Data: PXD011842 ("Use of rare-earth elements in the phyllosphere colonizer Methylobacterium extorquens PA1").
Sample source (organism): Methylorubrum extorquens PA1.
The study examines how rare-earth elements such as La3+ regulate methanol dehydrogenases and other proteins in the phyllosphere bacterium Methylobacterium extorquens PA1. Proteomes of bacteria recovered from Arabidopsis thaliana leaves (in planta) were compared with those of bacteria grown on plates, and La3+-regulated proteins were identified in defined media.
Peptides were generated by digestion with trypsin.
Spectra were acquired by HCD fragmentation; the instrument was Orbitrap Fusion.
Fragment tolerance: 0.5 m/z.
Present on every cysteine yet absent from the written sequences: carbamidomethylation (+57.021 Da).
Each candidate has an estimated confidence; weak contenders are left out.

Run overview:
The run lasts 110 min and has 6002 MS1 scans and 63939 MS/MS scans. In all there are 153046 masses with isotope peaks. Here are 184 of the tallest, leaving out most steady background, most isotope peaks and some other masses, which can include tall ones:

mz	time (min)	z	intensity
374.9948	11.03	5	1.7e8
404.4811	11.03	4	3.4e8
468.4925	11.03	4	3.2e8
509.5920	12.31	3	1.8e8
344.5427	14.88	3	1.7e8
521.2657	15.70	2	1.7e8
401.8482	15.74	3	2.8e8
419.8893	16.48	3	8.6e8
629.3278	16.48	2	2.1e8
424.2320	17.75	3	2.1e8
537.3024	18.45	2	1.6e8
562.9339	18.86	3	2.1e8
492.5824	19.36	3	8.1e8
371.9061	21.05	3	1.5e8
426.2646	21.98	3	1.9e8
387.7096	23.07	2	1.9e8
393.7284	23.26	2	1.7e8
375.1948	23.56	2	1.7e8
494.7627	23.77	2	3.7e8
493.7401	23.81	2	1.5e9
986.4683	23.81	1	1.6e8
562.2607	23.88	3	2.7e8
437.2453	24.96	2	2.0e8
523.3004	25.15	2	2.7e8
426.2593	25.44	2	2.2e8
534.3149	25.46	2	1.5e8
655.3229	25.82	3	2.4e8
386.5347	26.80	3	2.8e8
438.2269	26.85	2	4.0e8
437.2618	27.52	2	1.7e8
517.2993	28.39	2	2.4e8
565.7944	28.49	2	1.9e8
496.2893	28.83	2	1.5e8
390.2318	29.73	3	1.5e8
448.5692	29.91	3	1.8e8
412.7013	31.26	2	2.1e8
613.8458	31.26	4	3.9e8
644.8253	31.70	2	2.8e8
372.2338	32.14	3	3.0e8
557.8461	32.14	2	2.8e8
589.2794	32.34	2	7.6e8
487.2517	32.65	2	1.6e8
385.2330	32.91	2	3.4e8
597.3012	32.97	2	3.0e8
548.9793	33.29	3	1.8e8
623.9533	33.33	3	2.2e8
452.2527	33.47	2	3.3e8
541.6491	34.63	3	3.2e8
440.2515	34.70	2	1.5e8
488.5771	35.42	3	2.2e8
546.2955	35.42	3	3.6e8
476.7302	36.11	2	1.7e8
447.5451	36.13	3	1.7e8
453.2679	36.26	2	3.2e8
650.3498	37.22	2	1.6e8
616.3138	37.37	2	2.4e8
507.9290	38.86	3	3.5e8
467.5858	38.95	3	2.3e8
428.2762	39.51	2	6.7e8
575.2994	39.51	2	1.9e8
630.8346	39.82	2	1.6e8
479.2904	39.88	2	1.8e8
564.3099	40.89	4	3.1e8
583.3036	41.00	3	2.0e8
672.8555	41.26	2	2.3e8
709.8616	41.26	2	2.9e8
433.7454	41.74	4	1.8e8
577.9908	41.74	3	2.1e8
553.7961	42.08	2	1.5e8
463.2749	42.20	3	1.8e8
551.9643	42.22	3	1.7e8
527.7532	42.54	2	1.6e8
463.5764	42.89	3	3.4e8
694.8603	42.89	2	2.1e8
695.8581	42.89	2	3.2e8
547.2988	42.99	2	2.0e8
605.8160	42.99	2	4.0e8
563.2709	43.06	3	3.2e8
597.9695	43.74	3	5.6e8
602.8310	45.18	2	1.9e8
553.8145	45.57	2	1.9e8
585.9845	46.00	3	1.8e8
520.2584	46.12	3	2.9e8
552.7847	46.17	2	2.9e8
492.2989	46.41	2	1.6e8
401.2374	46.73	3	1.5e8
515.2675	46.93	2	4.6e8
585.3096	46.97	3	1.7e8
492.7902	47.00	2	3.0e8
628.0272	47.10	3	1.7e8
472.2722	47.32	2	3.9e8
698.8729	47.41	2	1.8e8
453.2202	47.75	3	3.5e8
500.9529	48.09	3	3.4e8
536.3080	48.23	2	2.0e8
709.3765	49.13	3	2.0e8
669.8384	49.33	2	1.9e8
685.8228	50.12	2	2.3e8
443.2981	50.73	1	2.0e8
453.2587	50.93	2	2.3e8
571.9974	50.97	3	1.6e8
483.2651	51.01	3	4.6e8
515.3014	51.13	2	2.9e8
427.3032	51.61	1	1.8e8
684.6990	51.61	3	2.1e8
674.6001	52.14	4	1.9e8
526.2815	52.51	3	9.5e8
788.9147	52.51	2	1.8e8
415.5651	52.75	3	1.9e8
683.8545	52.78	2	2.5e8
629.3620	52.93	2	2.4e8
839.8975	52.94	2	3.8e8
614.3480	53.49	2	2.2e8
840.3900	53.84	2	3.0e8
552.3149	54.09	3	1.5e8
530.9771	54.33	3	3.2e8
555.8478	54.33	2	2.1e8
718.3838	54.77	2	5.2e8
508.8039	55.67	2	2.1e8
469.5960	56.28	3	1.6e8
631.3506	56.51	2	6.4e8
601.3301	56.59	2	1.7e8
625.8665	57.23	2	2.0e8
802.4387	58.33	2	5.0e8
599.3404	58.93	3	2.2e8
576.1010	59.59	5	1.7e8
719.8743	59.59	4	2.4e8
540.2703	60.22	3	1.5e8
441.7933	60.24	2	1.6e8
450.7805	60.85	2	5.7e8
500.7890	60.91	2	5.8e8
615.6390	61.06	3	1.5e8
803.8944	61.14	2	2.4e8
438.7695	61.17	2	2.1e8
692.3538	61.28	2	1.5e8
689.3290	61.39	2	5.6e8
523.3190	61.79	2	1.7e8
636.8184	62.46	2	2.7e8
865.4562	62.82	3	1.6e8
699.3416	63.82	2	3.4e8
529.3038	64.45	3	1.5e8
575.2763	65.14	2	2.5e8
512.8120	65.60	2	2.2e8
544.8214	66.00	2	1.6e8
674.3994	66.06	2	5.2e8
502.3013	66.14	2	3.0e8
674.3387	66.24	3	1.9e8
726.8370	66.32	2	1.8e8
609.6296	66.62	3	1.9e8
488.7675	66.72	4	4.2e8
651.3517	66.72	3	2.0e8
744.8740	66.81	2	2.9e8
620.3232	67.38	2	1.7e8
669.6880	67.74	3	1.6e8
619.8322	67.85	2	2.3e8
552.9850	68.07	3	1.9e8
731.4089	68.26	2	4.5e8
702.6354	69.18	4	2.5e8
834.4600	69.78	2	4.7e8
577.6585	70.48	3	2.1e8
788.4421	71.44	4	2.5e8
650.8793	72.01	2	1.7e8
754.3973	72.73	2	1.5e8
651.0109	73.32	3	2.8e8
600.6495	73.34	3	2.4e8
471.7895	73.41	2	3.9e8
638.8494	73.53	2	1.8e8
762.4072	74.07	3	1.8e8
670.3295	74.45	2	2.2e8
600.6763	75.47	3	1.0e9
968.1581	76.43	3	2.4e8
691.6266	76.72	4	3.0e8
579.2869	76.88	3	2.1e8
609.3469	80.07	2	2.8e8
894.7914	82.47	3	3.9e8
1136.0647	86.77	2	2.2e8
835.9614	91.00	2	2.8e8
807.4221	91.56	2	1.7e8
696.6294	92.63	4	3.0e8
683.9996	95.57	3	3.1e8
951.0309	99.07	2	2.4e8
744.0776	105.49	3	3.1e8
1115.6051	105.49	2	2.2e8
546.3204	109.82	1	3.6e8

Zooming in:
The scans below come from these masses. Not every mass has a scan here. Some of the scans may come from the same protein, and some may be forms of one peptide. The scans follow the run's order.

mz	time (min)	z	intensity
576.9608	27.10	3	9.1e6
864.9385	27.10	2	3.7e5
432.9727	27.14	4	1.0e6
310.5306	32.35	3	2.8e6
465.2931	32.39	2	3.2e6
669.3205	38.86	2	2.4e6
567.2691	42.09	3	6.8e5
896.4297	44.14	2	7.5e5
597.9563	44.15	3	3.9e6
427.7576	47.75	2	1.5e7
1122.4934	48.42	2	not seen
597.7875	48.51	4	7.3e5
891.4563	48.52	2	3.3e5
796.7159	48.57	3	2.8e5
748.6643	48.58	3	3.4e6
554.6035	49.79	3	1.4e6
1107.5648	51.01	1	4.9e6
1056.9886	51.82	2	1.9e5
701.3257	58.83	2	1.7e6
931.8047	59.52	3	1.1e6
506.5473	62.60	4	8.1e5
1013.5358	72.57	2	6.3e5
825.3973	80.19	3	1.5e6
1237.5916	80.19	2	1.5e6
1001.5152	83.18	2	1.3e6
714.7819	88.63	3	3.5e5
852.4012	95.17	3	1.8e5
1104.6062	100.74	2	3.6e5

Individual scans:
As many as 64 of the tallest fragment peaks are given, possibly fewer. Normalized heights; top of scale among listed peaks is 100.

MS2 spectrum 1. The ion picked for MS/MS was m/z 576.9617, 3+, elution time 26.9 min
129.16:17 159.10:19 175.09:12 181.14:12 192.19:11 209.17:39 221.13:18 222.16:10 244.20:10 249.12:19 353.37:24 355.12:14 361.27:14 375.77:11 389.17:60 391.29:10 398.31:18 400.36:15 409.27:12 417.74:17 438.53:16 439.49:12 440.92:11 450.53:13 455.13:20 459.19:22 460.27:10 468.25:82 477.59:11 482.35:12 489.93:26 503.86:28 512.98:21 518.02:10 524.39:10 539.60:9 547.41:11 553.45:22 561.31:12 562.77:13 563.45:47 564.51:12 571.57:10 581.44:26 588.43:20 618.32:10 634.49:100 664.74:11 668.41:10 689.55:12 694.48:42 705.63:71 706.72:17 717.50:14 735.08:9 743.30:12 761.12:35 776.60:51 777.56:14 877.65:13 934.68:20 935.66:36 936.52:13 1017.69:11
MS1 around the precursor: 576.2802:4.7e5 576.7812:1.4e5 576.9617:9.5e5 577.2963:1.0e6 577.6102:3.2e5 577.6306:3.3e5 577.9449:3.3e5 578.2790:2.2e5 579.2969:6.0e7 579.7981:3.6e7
Labelled peaks:
m/z 244.20: y2
m/z 400.36: y3
m/z 563.45: y4
m/z 634.49: y5
m/z 705.63: y6
m/z 353.37: y6^2
m/z 776.60: y7
m/z 877.65: y8
m/z 934.68: y9
m/z 468.25: y9^2
m/z 761.12: y14^2
m/z 209.17: b2
m/z 581.44: b5
m/z 694.48: b6
m/z 398.31: b7^2
m/z 477.59: b9^2
m/z 512.98: b10^2
m/z 503.86: b10-18^2
m/z 564.51: y4 isotope
m/z 706.72: y6 isotope
m/z 777.56: y7 isotope
Best match: AHEENLTGTAAAYRPK
Probability correct: 0.99
Not ruled out: nothing close
Source protein: NADH:ubiquinone oxidoreductase 17.2 kD subunit (TK0001_5069, A0A2N9AWF8, Methylorubrum extorquens)

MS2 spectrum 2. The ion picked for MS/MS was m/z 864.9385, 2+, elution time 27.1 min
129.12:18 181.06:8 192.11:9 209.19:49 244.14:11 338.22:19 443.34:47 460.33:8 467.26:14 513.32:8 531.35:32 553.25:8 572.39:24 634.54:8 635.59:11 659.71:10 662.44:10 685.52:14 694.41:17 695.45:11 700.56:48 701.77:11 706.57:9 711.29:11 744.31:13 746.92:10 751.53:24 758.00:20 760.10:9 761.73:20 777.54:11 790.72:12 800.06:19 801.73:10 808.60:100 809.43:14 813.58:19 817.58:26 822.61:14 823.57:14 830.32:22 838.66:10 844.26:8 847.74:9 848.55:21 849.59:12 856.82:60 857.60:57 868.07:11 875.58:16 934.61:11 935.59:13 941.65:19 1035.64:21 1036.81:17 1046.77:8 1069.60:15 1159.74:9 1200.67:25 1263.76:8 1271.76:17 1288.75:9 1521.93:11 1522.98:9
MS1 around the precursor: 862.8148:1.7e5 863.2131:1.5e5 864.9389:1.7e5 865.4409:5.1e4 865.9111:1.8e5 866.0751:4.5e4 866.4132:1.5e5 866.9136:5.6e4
Same neutral mass as scan 1, in a different charge state and at about the same time. Recurring here: that scan's b2, b6, y2, y5 and y9.
Labelled peaks:
m/z 244.14: y2
m/z 634.54: y5
m/z 934.61: y9
m/z 1035.64: y10
m/z 209.19: b2
m/z 338.22: b3
m/z 467.26: b4
m/z 694.41: b6
m/z 129.12: y1-18
m/z 777.54: b7-18
m/z 935.59: b9-18
m/z 181.06: a2
m/z 553.25: a5
m/z 856.82: precursor-17^2
m/z 1036.81: y10 isotope
Best match: AHEENLTGTAAAYRPK
Probability correct: 0.90
Not ruled out: nothing close
Source protein: NADH:ubiquinone oxidoreductase 17.2 kD subunit (TK0001_5069, A0A2N9AWF8, Methylorubrum extorquens)

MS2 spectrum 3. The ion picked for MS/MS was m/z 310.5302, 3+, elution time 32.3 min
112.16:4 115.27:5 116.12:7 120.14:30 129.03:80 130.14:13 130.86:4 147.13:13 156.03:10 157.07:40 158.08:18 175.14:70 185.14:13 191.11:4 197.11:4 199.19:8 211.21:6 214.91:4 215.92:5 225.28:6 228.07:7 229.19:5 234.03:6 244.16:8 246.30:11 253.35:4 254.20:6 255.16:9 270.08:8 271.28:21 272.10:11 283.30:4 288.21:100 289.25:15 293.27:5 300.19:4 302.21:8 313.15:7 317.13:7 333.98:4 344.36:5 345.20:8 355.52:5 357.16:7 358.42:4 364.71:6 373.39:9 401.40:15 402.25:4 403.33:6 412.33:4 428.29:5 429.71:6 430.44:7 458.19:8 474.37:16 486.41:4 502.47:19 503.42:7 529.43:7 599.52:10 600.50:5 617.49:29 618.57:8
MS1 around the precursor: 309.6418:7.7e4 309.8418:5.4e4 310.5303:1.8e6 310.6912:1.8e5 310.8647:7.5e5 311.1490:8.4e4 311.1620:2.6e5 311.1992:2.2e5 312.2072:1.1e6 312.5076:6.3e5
Labelled peaks:
m/z 175.14: y1
m/z 288.21: y2
m/z 401.40: y3
m/z 502.47: y4
m/z 617.49: y5
m/z 373.39: y6^2
m/z 185.14: b2
m/z 428.29: b4
m/z 529.43: b5
m/z 271.28: y2-17
m/z 402.25: y3 isotope
m/z 503.42: y4 isotope
m/z 618.57: y5 isotope
Best match: ALKDTLLR
Probability correct: 0.99
Not ruled out: nothing close
Source protein: NADH:ubiquinone oxidoreductase 17.2 kD subunit (TK0001_5069, A0A2N9AWF8, Methylorubrum extorquens)

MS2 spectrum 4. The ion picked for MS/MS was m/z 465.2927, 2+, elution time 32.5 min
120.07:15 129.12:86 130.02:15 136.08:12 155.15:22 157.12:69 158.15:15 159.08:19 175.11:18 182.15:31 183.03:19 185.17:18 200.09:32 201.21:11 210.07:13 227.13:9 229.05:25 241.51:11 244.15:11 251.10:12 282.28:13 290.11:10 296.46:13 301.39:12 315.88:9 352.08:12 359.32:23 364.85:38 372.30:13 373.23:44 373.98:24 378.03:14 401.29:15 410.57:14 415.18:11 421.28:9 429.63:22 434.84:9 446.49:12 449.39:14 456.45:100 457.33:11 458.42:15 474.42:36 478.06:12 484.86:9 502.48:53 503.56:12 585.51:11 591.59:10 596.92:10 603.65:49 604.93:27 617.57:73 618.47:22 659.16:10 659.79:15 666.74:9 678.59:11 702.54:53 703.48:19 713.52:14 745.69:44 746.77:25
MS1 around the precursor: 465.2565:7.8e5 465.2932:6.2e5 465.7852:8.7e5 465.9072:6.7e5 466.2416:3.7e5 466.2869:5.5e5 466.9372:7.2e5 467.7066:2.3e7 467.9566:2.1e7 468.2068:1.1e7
The same neutral mass as scan 3, at another charge and at about the same time. Shared peaks include that scan's b2, y1, y3, y4, y5 and y6^2.
Labelled peaks:
m/z 175.11: y1
m/z 401.29: y3
m/z 502.48: y4
m/z 617.57: y5
m/z 745.69: y6
m/z 373.23: y6^2
m/z 185.17: b2
m/z 296.46: b3-17
m/z 157.12: a2 or y1-18
m/z 456.45: precursor-18^2
m/z 503.56: y4 isotope
m/z 618.47: y5 isotope
m/z 746.77: y6 isotope
Best match: ALKDTLLR
Probability correct: 0.99
Not ruled out: nothing close
Source protein: NADH:ubiquinone oxidoreductase 17.2 kD subunit (TK0001_5069, A0A2N9AWF8, Methylorubrum extorquens)

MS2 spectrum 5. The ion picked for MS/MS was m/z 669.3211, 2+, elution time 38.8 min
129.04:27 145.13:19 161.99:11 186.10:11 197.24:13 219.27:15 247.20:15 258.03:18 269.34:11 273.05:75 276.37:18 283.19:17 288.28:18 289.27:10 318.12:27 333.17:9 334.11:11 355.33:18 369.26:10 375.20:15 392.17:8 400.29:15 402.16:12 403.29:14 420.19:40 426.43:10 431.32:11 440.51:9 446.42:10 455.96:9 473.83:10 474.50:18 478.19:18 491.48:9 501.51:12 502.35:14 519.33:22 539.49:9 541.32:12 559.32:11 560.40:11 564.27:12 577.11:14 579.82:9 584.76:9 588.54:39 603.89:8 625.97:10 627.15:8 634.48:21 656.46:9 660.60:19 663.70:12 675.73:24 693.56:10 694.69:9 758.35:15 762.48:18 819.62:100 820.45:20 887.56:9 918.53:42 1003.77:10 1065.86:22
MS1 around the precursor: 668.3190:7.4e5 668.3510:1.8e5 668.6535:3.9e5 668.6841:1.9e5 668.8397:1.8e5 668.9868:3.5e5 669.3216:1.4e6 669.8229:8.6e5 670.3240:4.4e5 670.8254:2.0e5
Labelled peaks:
m/z 318.12: y3
m/z 431.32: y4
m/z 560.40: y5
m/z 762.48: y7
m/z 819.62: y8
m/z 918.53: y9
m/z 625.97: y12^2
m/z 145.13: b2
m/z 273.05: b3
m/z 420.19: b4
m/z 519.33: b5
m/z 588.54: y11-18^2
m/z 402.16: b4-18
m/z 403.29: b4-17
m/z 502.35: b5-17
m/z 559.32: b6-17
m/z 392.17: a4
m/z 660.60: precursor-18^2
m/z 820.45: y8 isotope
Best match: SGQFVGSDELGNK
Probability correct: 0.99
Not ruled out: nothing close
Source protein: NADH:ubiquinone oxidoreductase 17.2 kD subunit (TK0001_5069, A0A2N9AWF8, Methylorubrum extorquens)

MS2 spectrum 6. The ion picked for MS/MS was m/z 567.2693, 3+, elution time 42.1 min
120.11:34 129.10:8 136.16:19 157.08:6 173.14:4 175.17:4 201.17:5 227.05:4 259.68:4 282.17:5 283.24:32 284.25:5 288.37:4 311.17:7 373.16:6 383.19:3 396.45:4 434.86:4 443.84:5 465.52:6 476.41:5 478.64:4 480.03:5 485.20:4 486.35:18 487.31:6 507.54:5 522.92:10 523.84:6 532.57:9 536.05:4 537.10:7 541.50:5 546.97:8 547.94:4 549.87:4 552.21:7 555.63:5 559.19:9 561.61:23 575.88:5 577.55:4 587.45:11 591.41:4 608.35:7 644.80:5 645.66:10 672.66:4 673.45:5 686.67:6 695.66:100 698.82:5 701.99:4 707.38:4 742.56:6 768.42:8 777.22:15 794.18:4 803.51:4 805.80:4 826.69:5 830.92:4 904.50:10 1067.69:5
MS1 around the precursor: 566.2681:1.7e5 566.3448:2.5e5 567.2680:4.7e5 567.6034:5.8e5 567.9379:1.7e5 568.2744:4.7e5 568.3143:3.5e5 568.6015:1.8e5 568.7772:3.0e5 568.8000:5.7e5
Labelled peaks:
m/z 175.17: y1
m/z 373.16: y3
m/z 486.35: y4
m/z 465.52: y8^2
m/z 522.92: y9^2
m/z 587.45: y10^2
m/z 644.80: y11^2
m/z 695.66: y12^2
m/z 777.22: y13^2
m/z 311.17: b2
m/z 157.08: y1-18
m/z 283.24: a2
m/z 561.61: precursor-18^3
m/z 120.11: F immonium
m/z 136.16: Y immonium
m/z 487.31: y4 isotope
Best match: FYTDEDRATDLPTR
Probability correct: 0.99
Not ruled out: nothing close
Source protein: histidine kinase (KEC54_18515, A0AAX3WEN0, Methylorubrum extorquens)

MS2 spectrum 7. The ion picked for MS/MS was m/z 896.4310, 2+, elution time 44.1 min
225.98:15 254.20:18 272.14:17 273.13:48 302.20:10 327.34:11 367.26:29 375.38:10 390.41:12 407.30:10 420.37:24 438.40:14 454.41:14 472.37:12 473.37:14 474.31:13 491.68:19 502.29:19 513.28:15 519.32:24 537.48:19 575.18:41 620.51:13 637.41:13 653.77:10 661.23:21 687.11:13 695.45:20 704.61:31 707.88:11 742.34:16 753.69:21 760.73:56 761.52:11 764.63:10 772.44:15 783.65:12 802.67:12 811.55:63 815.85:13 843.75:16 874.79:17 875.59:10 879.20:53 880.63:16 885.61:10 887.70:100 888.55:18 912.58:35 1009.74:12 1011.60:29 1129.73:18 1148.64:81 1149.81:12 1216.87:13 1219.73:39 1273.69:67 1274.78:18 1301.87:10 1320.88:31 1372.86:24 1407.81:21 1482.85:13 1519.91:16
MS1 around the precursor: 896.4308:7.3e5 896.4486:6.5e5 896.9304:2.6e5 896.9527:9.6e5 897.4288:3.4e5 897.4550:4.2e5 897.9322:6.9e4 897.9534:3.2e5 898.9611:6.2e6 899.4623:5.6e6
Against scan 5, the neutral mass is about 454.22 Da heavier. Shared peaks include that scan's b3, b4 and b5. Moved by the same mass: that scan's y3 to 772.44 (y6 here), y4 to 885.61 (y7 here), y7 to 1216.87 (y10 here), y8 to 1273.69 (y11 here), y9 to 1372.86 (y12 here).
Labelled peaks:
m/z 473.37: y3
m/z 772.44: y6
m/z 885.61: y7
m/z 1129.73: y9
m/z 1216.87: y10
m/z 1273.69: y11
m/z 637.41: y11^2
m/z 1372.86: y12
m/z 687.11: y12^2
m/z 1519.91: y13
m/z 760.73: y13^2
m/z 273.13: b3
m/z 420.37: b4
m/z 519.32: b5
m/z 1482.85: b14
m/z 502.29: b5-17
m/z 887.70: precursor-18^2
m/z 1274.78: y11 isotope
Best match: SGQFVGSDELGNKYYK
Probability correct: 0.99
Not ruled out: nothing close
Source protein: NADH:ubiquinone oxidoreductase 17.2 kD subunit (TK0001_5069, A0A2N9AWF8, Methylorubrum extorquens)

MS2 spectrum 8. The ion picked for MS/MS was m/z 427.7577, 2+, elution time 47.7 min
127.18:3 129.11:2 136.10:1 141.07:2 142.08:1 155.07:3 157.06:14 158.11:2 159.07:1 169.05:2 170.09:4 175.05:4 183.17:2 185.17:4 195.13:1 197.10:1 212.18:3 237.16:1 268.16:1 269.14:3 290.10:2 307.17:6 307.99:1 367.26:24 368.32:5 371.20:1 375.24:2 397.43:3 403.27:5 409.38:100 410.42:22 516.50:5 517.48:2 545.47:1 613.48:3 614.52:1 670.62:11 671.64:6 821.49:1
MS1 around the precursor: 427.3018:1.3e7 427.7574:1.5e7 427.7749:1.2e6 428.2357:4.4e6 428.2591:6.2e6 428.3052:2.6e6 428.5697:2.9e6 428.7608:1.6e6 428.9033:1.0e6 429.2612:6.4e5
Labelled peaks:
m/z 175.05: y1
m/z 290.10: y2
m/z 403.27: y3
m/z 516.50: y4
m/z 613.48: y5
m/z 307.17: y5^2
m/z 670.62: y6
m/z 185.17: b2
m/z 157.06: a2 or y1-18
m/z 517.48: y4 isotope
m/z 614.52: y5 isotope
m/z 671.64: y6 isotope
Best match: ALGPLIDR
Probability correct: 0.95
Not ruled out: nothing close
Source protein: NADH:ubiquinone oxidoreductase 17.2 kD subunit (TK0001_5069, A0A2N9AWF8, Methylorubrum extorquens)

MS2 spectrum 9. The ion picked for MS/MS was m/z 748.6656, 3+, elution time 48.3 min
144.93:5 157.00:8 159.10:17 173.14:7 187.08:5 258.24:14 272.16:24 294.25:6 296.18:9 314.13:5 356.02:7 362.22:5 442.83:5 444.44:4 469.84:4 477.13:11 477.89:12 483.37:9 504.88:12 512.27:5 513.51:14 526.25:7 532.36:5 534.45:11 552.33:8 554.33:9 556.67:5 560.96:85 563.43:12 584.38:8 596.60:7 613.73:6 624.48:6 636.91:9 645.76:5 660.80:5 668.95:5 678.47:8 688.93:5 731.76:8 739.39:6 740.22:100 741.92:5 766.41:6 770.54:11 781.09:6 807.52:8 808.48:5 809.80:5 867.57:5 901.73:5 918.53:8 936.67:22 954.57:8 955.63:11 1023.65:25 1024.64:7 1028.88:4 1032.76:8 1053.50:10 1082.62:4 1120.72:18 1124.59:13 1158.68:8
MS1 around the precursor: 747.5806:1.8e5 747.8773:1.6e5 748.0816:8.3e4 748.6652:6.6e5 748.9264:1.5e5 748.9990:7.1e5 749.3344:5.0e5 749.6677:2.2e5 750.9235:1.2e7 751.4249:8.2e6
Labelled peaks:
m/z 272.16: y2
m/z 563.43: y4
m/z 678.47: y5
m/z 807.52: y6
m/z 936.67: y7
m/z 1023.65: y8
m/z 1120.72: y9
m/z 560.96: y9^2
m/z 596.60: y10^2
m/z 258.24: b2
m/z 954.57: b8
m/z 477.89: b8^2
m/z 1053.50: b9
m/z 1124.59: b10
m/z 918.53: y7-18
m/z 636.91: y11-18^2
m/z 159.10: W immonium
m/z 808.48: y6 isotope
m/z 1024.64: y8 isotope
Best match: AWLCHNGDVAPSEEDYQPR
Probability correct: 0.99
Not ruled out: nothing close
Source protein: NADH:ubiquinone oxidoreductase 17.2 kD subunit (TK0001_5069, A0A2N9AWF8, Methylorubrum extorquens)

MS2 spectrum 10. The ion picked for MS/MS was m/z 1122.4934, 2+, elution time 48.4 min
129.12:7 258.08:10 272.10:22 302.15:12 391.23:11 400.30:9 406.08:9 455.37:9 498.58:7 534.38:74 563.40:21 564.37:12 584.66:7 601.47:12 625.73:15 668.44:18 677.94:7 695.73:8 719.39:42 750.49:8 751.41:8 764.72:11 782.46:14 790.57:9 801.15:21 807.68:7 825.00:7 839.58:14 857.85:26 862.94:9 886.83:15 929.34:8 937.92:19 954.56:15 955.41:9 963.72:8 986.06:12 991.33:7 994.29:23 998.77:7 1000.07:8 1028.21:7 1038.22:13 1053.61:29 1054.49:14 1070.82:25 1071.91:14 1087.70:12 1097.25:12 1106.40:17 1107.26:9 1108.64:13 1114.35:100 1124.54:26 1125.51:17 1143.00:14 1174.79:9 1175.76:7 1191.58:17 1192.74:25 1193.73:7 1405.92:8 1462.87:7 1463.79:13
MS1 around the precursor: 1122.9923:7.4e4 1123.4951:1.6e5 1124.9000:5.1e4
Same neutral mass as scan 9, at another charge and at about the same time. Recurring here: that scan's b2, b8, b9, b10, y2, y4 and y6.
Labelled peaks:
m/z 272.10: y2
m/z 400.30: y3
m/z 563.40: y4
m/z 807.68: y6
m/z 1191.58: y10
m/z 1405.92: y12
m/z 1462.87: y13
m/z 994.29: y17^2
m/z 258.08: b2
m/z 668.44: b5
m/z 782.46: b6
m/z 839.58: b7
m/z 954.56: b8
m/z 1053.61: b9
m/z 1124.54: b10
m/z 719.39: b13^2
m/z 955.41: b8 isotope
m/z 1054.49: b9 isotope
m/z 1125.51: b10 isotope
Best match: AWLCHNGDVAPSEEDYQPR
Probability correct: 0.99
Not ruled out: nothing close
Source protein: NADH:ubiquinone oxidoreductase 17.2 kD subunit (TK0001_5069, A0A2N9AWF8, Methylorubrum extorquens)

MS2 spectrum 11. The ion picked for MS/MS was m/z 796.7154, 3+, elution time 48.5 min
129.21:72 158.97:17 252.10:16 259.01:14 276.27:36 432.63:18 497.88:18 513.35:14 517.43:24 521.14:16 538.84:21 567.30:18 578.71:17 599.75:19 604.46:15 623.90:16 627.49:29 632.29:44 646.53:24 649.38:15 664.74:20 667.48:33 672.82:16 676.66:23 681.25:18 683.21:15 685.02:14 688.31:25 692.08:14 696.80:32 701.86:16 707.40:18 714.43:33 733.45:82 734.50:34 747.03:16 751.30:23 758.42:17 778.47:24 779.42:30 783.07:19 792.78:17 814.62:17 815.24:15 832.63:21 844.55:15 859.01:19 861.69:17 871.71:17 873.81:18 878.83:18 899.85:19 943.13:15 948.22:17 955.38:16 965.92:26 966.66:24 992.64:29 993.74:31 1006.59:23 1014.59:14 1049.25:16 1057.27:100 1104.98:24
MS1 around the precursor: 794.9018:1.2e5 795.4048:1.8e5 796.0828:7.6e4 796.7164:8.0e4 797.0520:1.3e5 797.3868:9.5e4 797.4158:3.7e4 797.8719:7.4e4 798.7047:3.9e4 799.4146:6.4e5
Labelled peaks:
m/z 517.43: y4
m/z 646.53: y5
m/z 733.45: y6
m/z 832.63: y7
m/z 992.64: y8
m/z 707.40: y11^2
m/z 1057.27: y18^2
m/z 276.27: b2
m/z 734.50: y6 isotope
Best match: FKGAEKTNVEEYCVSEGWVR
Probability correct: 0.90
Not ruled out: nothing close
Source protein: DUF3297 family protein (BK022_07320, A0A1S1P7L2, Methylorubrum extorquens)

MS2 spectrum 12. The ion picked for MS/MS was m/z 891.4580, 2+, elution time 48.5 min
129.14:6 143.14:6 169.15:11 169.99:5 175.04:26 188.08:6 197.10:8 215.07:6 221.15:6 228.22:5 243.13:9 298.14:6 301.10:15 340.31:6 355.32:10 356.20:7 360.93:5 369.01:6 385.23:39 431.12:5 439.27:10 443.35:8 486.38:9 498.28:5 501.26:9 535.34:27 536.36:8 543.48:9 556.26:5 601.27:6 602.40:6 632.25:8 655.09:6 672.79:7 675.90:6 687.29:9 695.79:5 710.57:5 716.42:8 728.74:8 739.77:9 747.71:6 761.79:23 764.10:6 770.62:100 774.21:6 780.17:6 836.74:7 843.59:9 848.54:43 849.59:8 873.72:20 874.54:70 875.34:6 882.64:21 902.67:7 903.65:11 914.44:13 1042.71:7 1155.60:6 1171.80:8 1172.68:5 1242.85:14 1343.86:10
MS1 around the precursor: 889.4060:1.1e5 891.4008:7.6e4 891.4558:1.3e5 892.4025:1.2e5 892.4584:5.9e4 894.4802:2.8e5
Labelled peaks:
m/z 175.04: y1
m/z 385.23: y3
m/z 486.38: y4
m/z 543.48: y5
m/z 843.59: y8
m/z 914.44: y9
m/z 1042.71: y10
m/z 1171.80: y11
m/z 1242.85: y12
m/z 1343.86: y13
m/z 770.62: y15^2
m/z 243.13: b2
m/z 340.31: b3
m/z 439.27: b4
m/z 710.57: y7-18
m/z 215.07: a2
m/z 882.64: precursor-18^2
m/z 1172.68: y11 isotope
Best match: IEPVTAEQADNAGTPLR
Probability correct: 0.99
Not ruled out: nothing close
Source protein: Acetaldehyde dehydrogenase (BK022_09705, A0A1S1P837, Methylorubrum extorquens)

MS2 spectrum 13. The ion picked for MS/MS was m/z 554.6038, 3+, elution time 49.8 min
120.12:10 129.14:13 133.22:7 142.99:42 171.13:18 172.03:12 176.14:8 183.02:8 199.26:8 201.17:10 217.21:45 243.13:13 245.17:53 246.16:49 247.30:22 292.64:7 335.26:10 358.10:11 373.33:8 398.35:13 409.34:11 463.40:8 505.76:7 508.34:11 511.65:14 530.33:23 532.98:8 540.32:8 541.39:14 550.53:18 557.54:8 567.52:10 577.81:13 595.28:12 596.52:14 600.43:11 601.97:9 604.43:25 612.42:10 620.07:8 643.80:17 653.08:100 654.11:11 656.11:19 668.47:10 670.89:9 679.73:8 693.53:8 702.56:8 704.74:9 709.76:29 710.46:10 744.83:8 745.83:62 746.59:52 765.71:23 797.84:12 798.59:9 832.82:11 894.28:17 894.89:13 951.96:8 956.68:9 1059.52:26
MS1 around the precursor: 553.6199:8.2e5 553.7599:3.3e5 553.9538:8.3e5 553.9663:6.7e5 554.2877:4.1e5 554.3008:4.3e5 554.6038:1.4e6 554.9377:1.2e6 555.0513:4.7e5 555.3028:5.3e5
Labelled peaks:
m/z 604.43: y11^2
m/z 653.08: y12^2
m/z 709.76: y13^2
m/z 245.17: b2
m/z 358.10: b3
m/z 557.54: b10^2
m/z 744.83: b14^2
m/z 217.21: a2
m/z 120.12: F immonium
Best match: MLLPGESHFTTSDAR
Probability correct: 0.99
Not ruled out: nothing close
Source protein: Pyrimidine 5'-nucleotidase (BK022_18325, A0A1S1P3B2, Methylorubrum extorquens)

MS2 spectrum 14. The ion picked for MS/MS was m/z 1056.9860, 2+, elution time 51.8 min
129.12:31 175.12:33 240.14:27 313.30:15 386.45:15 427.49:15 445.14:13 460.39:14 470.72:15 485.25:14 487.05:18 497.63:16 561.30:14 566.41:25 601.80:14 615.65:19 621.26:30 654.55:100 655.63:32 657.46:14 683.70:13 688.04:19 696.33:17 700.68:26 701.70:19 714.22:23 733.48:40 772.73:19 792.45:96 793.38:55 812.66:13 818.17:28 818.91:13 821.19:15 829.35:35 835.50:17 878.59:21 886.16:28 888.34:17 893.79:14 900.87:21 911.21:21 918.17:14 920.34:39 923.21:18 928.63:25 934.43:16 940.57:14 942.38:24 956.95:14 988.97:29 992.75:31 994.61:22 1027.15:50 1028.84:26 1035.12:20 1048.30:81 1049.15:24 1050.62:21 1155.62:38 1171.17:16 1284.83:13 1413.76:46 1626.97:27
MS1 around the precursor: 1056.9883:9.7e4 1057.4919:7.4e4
Labelled peaks:
m/z 175.12: y1
m/z 460.39: y3
m/z 733.48: y6
m/z 992.75: y8
m/z 1155.62: y9
m/z 1284.83: y10
m/z 1413.76: y11
m/z 1626.97: y13
m/z 928.63: y15^2
m/z 1028.84: y17^2
m/z 129.12: b2
m/z 386.45: b4
m/z 700.68: b7
m/z 829.35: b8
m/z 240.14: b3-18
m/z 812.66: b8-17
m/z 940.57: b9-18
m/z 1048.30: precursor-18^2
Best match: GAEKTNVEEYCVSEGWVR
Probability correct: 0.99
Not ruled out: nothing close
Source protein: DUF3297 family protein (BK022_07320, A0A1S1P7L2, Methylorubrum extorquens)

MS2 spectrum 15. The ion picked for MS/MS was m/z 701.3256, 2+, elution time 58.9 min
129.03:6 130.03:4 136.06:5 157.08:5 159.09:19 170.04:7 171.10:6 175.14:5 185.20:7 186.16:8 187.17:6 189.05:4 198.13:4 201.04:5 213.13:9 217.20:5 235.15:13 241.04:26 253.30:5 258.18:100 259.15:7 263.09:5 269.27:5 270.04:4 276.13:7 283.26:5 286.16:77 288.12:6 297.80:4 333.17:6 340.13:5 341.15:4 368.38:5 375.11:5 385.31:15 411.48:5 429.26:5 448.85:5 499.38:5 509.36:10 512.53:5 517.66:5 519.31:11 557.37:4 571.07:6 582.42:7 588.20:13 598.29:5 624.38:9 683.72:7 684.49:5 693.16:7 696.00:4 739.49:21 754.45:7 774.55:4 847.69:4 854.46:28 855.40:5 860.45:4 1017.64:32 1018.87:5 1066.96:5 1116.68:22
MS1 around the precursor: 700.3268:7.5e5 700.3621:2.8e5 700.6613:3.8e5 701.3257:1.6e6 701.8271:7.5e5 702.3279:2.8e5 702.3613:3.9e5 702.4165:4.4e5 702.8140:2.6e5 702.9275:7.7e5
Labelled peaks:
m/z 175.14: y1
m/z 333.17: y3
m/z 519.31: y5
m/z 739.49: y7
m/z 854.46: y8
m/z 1017.64: y9
m/z 509.36: y9^2
m/z 1116.68: y10
m/z 286.16: b2
m/z 385.31: b3
m/z 258.18: a2
m/z 136.06: Y immonium
m/z 855.40: y8 isotope
Best match: WVVYN(deam)GYADASR
Probability correct: 0.99
Not ruled out: nothing close
Source protein: NADH:ubiquinone oxidoreductase 17.2 kD subunit (TK0001_5069, A0A2N9AWF8, Methylorubrum extorquens)

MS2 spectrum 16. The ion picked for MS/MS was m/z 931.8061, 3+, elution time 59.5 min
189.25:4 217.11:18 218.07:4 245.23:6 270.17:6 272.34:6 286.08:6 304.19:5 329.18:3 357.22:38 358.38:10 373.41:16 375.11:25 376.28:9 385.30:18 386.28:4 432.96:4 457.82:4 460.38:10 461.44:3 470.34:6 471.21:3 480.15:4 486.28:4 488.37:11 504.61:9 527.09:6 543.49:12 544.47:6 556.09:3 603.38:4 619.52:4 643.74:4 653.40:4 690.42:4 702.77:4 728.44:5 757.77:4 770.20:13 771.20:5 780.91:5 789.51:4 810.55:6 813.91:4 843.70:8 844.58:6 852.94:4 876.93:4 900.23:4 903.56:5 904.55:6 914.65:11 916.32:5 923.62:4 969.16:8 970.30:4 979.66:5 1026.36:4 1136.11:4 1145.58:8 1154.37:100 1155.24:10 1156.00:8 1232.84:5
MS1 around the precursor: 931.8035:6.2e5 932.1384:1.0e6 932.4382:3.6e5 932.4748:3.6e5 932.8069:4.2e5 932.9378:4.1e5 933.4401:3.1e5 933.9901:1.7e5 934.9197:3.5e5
Relative to scan 12, the neutral mass is about 1011.50 Da heavier. Shared peaks include scan 12's y3, y4, y5, y8 and y9.
Labelled peaks:
m/z 385.30: y3
m/z 486.28: y4
m/z 543.49: y5
m/z 728.44: y7
m/z 843.70: y8
m/z 914.65: y9
m/z 217.11: b2
m/z 304.19: b3
m/z 375.11: b4
m/z 488.37: b5
m/z 357.22: b4-18
m/z 470.34: b5-18
m/z 189.25: a2
m/z 460.38: a5
m/z 358.38: b4-18 isotope
m/z 386.28: y3 isotope
m/z 544.47: y5 isotope
Best match: SESAIPAAERIEPVTAEQADNAGTPLR
Probability correct: 0.99
Not ruled out: nothing close
Source protein: Acetaldehyde dehydrogenase (BK022_09705, A0A1S1P837, Methylorubrum extorquens)

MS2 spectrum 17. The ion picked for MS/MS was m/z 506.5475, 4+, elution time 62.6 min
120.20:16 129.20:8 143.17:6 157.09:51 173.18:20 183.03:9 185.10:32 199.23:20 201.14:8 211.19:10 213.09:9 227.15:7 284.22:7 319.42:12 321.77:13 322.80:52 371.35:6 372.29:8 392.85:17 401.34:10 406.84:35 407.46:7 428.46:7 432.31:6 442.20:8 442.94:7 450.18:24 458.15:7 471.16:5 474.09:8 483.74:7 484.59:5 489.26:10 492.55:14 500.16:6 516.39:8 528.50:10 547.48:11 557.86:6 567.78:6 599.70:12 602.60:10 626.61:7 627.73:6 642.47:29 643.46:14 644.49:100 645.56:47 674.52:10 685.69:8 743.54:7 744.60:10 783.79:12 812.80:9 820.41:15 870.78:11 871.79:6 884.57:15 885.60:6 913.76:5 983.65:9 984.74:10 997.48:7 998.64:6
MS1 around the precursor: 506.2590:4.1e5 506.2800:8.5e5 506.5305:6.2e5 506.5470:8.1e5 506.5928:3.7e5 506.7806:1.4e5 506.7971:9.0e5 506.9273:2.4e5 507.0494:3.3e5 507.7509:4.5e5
Labelled peaks:
m/z 547.48: y4
m/z 644.49: y5
m/z 322.80: y5^2
m/z 743.54: y6
m/z 372.29: y6^2
m/z 870.78: y15^2
m/z 185.10: b2
m/z 284.22: b3
m/z 371.35: b7^2
m/z 812.80: b15^2
m/z 129.20: y1-18
m/z 227.15: y2-17
m/z 157.09: a2
m/z 820.41: y14^2 or b8-18
m/z 120.20: F immonium
m/z 645.56: y5 isotope
Best match: ALVTSLRPEAEIVPFRPK
Probability correct: 0.99
Not ruled out: nothing close
Source protein: histidine kinase (KEC54_18515, A0AAX3WEN0, Methylorubrum extorquens)

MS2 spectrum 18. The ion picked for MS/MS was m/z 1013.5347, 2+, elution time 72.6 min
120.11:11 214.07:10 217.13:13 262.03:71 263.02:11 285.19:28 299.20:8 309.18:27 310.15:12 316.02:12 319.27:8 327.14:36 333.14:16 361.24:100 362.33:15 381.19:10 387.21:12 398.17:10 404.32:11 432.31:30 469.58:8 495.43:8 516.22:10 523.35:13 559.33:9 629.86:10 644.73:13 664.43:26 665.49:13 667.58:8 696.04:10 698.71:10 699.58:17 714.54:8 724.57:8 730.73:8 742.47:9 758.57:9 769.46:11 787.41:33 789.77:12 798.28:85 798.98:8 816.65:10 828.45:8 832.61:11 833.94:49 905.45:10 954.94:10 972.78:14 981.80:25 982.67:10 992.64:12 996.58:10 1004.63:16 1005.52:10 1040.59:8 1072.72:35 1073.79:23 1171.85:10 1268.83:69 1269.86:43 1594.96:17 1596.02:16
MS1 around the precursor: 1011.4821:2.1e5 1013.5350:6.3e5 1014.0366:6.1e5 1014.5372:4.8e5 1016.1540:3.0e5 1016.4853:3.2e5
Labelled peaks:
m/z 664.43: y6
m/z 1072.72: y10
m/z 1171.85: y11
m/z 1268.83: y12
m/z 1594.96: y15
m/z 798.28: y15^2
m/z 833.94: y16^2
m/z 262.03: b2
m/z 432.31: b4
m/z 758.57: b7
m/z 559.33: y5-18
m/z 333.14: a3
m/z 404.32: a4
m/z 361.24: y3 or b3
m/z 1004.63: precursor-18^2
m/z 665.49: y6 isotope
m/z 1073.79: y10 isotope
m/z 1269.86: y12 isotope
m/z 1596.02: y15 isotope
Best match: FNVAPTQPVPVVISESGER
Probability correct: 0.90
Not ruled out: nothing close
Source protein: Abasic site processing protein (TK0001_1117, A0A2N9AK51, Methylorubrum extorquens)

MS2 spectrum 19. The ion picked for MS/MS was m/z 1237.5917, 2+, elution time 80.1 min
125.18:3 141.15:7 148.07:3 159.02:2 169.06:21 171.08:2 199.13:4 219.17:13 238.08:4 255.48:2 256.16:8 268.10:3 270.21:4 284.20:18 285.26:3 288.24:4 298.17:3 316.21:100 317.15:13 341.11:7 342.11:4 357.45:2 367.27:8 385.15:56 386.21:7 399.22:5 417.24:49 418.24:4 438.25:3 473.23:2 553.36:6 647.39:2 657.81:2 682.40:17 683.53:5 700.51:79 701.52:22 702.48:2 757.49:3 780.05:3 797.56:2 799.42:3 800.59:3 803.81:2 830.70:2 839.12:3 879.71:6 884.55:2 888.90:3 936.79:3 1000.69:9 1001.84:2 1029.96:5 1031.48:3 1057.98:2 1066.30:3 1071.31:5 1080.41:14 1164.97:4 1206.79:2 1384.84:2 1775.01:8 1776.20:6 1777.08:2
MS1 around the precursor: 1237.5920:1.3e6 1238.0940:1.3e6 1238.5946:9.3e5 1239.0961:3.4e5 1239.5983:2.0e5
Labelled peaks:
m/z 148.07: y1
m/z 219.17: y2
m/z 316.21: y3
m/z 417.24: y4
m/z 700.51: y6
m/z 799.42: y7
m/z 473.23: b5
m/z 1000.69: b9
m/z 1775.01: b17
m/z 298.17: y3-18
m/z 399.22: y4-18
m/z 682.40: y6-18
m/z 256.16: b3-17
m/z 1080.41: b10-17 or b20^2
m/z 159.02: W immonium
m/z 418.24: y4 isotope
m/z 683.53: y6-18 isotope
m/z 701.52: y6 isotope
m/z 1001.84: b9 isotope
m/z 1776.20: b17 isotope
Best match: GSQLSWGQRPAATGDYVPWTPAE
Probability correct: 0.99
Not ruled out: nothing close
Source protein: NADH:ubiquinone oxidoreductase 17.2 kD subunit (TK0001_5069, A0A2N9AWF8, Methylorubrum extorquens)

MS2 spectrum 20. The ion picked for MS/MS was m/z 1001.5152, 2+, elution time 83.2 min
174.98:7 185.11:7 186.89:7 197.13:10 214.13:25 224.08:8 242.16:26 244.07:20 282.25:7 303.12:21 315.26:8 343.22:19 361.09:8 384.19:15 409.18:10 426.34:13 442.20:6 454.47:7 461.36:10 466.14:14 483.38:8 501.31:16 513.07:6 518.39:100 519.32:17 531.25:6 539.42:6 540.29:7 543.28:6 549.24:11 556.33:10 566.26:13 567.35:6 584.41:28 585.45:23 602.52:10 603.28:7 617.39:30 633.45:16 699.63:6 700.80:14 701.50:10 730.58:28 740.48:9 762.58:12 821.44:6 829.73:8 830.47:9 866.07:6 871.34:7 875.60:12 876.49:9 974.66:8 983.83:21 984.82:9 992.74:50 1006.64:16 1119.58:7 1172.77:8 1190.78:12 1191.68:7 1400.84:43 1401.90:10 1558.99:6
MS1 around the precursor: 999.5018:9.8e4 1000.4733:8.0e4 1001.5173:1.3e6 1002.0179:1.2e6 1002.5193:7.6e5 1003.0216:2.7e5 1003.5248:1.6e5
Labelled peaks:
m/z 174.98: y1
m/z 303.12: y2
m/z 633.45: y5
m/z 762.58: y6
m/z 875.60: y7
m/z 1006.64: y8
m/z 1119.58: y9
m/z 1190.78: y10
m/z 1400.84: y12
m/z 1558.99: y14
m/z 830.47: y15^2
m/z 242.16: b2
m/z 343.22: b3
m/z 501.31: b5
m/z 602.52: b6
m/z 699.63: b7
m/z 1172.77: y10-18
m/z 821.44: y15-18^2
m/z 224.08: b2-18
m/z 426.34: b4-18
m/z 483.38: b5-18
m/z 584.41: b6-18
m/z 214.13: a2
m/z 315.26: a3
m/z 992.74: precursor-18^2
m/z 876.49: y7 isotope
m/z 1191.68: y10 isotope
m/z 1401.90: y12 isotope
Best match: QLTTGTPIALMIENTDQR
Probability correct: 0.90
Not ruled out: nothing close

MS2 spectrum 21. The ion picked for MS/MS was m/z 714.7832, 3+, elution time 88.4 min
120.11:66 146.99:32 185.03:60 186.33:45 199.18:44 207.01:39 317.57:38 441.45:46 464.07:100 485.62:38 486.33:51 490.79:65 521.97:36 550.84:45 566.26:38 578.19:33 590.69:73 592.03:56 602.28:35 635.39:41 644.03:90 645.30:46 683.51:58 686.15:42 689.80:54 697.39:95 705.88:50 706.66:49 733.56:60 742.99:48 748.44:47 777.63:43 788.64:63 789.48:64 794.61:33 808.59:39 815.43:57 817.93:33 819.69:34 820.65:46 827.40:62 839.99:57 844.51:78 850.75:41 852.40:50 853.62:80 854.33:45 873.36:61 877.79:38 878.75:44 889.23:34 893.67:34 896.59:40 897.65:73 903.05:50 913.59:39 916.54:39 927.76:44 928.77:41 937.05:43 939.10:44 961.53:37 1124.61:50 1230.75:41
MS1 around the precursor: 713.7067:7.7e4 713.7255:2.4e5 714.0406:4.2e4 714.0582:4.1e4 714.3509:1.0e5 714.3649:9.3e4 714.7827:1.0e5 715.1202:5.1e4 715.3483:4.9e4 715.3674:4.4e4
Labelled peaks: -
Best match: none found

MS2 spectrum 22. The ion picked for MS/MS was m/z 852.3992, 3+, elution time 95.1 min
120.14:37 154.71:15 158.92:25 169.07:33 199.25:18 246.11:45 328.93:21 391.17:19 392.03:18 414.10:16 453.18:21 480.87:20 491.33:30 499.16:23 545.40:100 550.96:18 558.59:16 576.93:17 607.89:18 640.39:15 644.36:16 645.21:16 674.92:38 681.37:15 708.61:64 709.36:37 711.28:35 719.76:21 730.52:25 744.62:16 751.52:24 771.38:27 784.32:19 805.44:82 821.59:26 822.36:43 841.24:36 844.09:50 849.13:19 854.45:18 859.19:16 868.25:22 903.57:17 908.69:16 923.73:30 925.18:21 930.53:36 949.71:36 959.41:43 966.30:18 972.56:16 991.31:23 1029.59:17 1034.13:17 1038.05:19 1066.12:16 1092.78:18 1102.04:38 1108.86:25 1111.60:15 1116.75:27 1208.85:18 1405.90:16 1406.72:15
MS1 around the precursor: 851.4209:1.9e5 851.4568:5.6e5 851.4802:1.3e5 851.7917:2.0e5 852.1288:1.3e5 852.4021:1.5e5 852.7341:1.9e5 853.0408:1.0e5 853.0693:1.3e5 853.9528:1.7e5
Labelled peaks:
m/z 246.11: y2
m/z 545.40: y5
m/z 708.61: y6
m/z 821.59: y7
m/z 744.62: b7
m/z 930.53: b8
m/z 1029.59: b9
m/z 868.25: b15^2
m/z 751.52: b13-18^2
m/z 859.19: b15-18^2
m/z 120.14: F immonium
Best match: GFSHVDTWVFDLDNTLYPSDAR
Probability correct: 0.85
Not ruled out: another sequence or form, 0.15
Source protein: Pyrimidine 5'-nucleotidase (BK022_18325, A0A1S1P3B2, Methylorubrum extorquens)

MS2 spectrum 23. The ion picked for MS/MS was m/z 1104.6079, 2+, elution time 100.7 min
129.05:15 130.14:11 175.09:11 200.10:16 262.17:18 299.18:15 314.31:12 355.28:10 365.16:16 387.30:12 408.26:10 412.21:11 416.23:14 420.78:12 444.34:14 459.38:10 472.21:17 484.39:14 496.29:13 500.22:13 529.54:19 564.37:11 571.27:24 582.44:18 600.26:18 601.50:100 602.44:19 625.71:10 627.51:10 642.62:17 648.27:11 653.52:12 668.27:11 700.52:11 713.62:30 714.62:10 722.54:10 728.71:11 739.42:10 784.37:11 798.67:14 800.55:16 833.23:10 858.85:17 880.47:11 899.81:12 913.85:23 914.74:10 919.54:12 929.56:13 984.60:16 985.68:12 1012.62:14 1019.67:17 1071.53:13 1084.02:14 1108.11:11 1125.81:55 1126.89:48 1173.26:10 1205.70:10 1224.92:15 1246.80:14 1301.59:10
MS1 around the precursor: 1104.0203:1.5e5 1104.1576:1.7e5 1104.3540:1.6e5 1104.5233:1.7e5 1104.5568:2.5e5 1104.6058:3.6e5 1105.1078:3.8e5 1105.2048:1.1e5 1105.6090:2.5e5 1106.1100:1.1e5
Labelled peaks:
m/z 262.17: y2
m/z 601.50: y5
m/z 700.52: y6
m/z 858.85: y8
m/z 929.56: y9
m/z 1125.81: y11
m/z 1224.92: y12
m/z 387.30: b4
m/z 642.62: b7
m/z 713.62: b8
m/z 913.85: b10
m/z 984.60: b11
m/z 175.09: y1 or a2
m/z 602.44: y5 isotope
m/z 714.62: b8 isotope
m/z 914.74: b10 isotope
m/z 985.68: b11 isotope
m/z 1126.89: y11 isotope
Best match: MAALLAAAAEAVPVAGTVPLESR
Probability correct: 0.99
Not ruled out: nothing close
Source protein: 4Fe-4S binding protein (KEC54_01815, A0AAX3WPI5, Methylorubrum extorquens)

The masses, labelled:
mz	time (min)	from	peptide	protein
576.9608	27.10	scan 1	AHEENLTGTAAAYRPK	NADH:ubiquinone oxidoreductase 17.2 kD subunit (A0A2N9AWF8)
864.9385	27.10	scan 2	AHEENLTGTAAAYRPK	NADH:ubiquinone oxidoreductase 17.2 kD subunit (A0A2N9AWF8)
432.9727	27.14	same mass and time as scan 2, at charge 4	AHEENLTGTAAAYRPK	NADH:ubiquinone oxidoreductase 17.2 kD subunit (A0A2N9AWF8)
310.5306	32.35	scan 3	ALKDTLLR	NADH:ubiquinone oxidoreductase 17.2 kD subunit (A0A2N9AWF8)
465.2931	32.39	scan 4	ALKDTLLR	NADH:ubiquinone oxidoreductase 17.2 kD subunit (A0A2N9AWF8)
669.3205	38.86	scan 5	SGQFVGSDELGNK	NADH:ubiquinone oxidoreductase 17.2 kD subunit (A0A2N9AWF8)
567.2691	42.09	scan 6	FYTDEDRATDLPTR	histidine kinase (A0AAX3WEN0)
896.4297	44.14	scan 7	SGQFVGSDELGNKYYK	NADH:ubiquinone oxidoreductase 17.2 kD subunit (A0A2N9AWF8)
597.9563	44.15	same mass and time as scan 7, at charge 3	SGQFVGSDELGNKYYK	NADH:ubiquinone oxidoreductase 17.2 kD subunit (A0A2N9AWF8)
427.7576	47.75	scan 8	ALGPLIDR	NADH:ubiquinone oxidoreductase 17.2 kD subunit (A0A2N9AWF8)
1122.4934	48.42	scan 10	AWLCHNGDVAPSEEDYQPR	NADH:ubiquinone oxidoreductase 17.2 kD subunit (A0A2N9AWF8)
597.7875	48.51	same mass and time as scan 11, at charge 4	FKGAEKTNVEEYCVSEGWVR	DUF3297 family protein (A0A1S1P7L2)
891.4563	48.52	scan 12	IEPVTAEQADNAGTPLR	Acetaldehyde dehydrogenase (A0A1S1P837)
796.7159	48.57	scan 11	FKGAEKTNVEEYCVSEGWVR	DUF3297 family protein (A0A1S1P7L2)
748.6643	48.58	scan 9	AWLCHNGDVAPSEEDYQPR	NADH:ubiquinone oxidoreductase 17.2 kD subunit (A0A2N9AWF8)
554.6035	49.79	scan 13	MLLPGESHFTTSDAR	Pyrimidine 5'-nucleotidase (A0A1S1P3B2)
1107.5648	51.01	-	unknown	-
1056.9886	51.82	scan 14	GAEKTNVEEYCVSEGWVR	DUF3297 family protein (A0A1S1P7L2)
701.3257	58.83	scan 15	WVVYN(deam)GYADASR	NADH:ubiquinone oxidoreductase 17.2 kD subunit (A0A2N9AWF8)
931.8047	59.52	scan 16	SESAIPAAERIEPVTAEQADNAGTPLR	Acetaldehyde dehydrogenase (A0A1S1P837)
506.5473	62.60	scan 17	ALVTSLRPEAEIVPFRPK	histidine kinase (A0AAX3WEN0)
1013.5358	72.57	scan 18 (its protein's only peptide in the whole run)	FNVAPTQPVPVVISESGER	Abasic site processing protein (A0A2N9AK51) (rests on one peptide)
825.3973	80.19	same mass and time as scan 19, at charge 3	GSQLSWGQRPAATGDYVPWTPAE	NADH:ubiquinone oxidoreductase 17.2 kD subunit (A0A2N9AWF8)
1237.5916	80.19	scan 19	GSQLSWGQRPAATGDYVPWTPAE	NADH:ubiquinone oxidoreductase 17.2 kD subunit (A0A2N9AWF8)
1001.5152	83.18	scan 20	QLTTGTPIALMIENTDQR	-
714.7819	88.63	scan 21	unknown	-
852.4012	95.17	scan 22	GFSHVDTWVFDLDNTLYPSDAR	Pyrimidine 5'-nucleotidase (A0A1S1P3B2)
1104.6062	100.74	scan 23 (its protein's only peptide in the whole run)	MAALLAAAAEAVPVAGTVPLESR	4Fe-4S binding protein (A0AAX3WPI5) (rests on one peptide)

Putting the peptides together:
- Scans 1, 2, 3, 4, 5, 7, 8, 9, 10, 15 and 19: 8 peptides of NADH:ubiquinone oxidoreductase 17.2 kD subunit (TK0001_5069, A0A2N9AWF8, Methylorubrum extorquens). These scans cover residues 34-41, 60-83, 91-102, 109-127 and 132-170 of its 170 residues.
- Scans 6 and 17: 2 peptides of histidine kinase (KEC54_18515, A0AAX3WEN0, Methylorubrum extorquens). These scans cover residues 215-228 and 659-676 of its 678 residues.
- Scans 11 and 14: 2 peptides of DUF3297 family protein (BK022_07320, A0A1S1P7L2, Methylorubrum extorquens). These scans cover residues 31-50 of its 83 residues.
- Scans 12 and 16: 2 peptides of Acetaldehyde dehydrogenase (BK022_09705, A0A1S1P837, Methylorubrum extorquens). These scans cover residues 2-28 of its 146 residues.
- Scans 13 and 22: 2 peptides of Pyrimidine 5'-nucleotidase (BK022_18325, A0A1S1P3B2, Methylorubrum extorquens). These scans cover residues 1-37 of its 248 residues.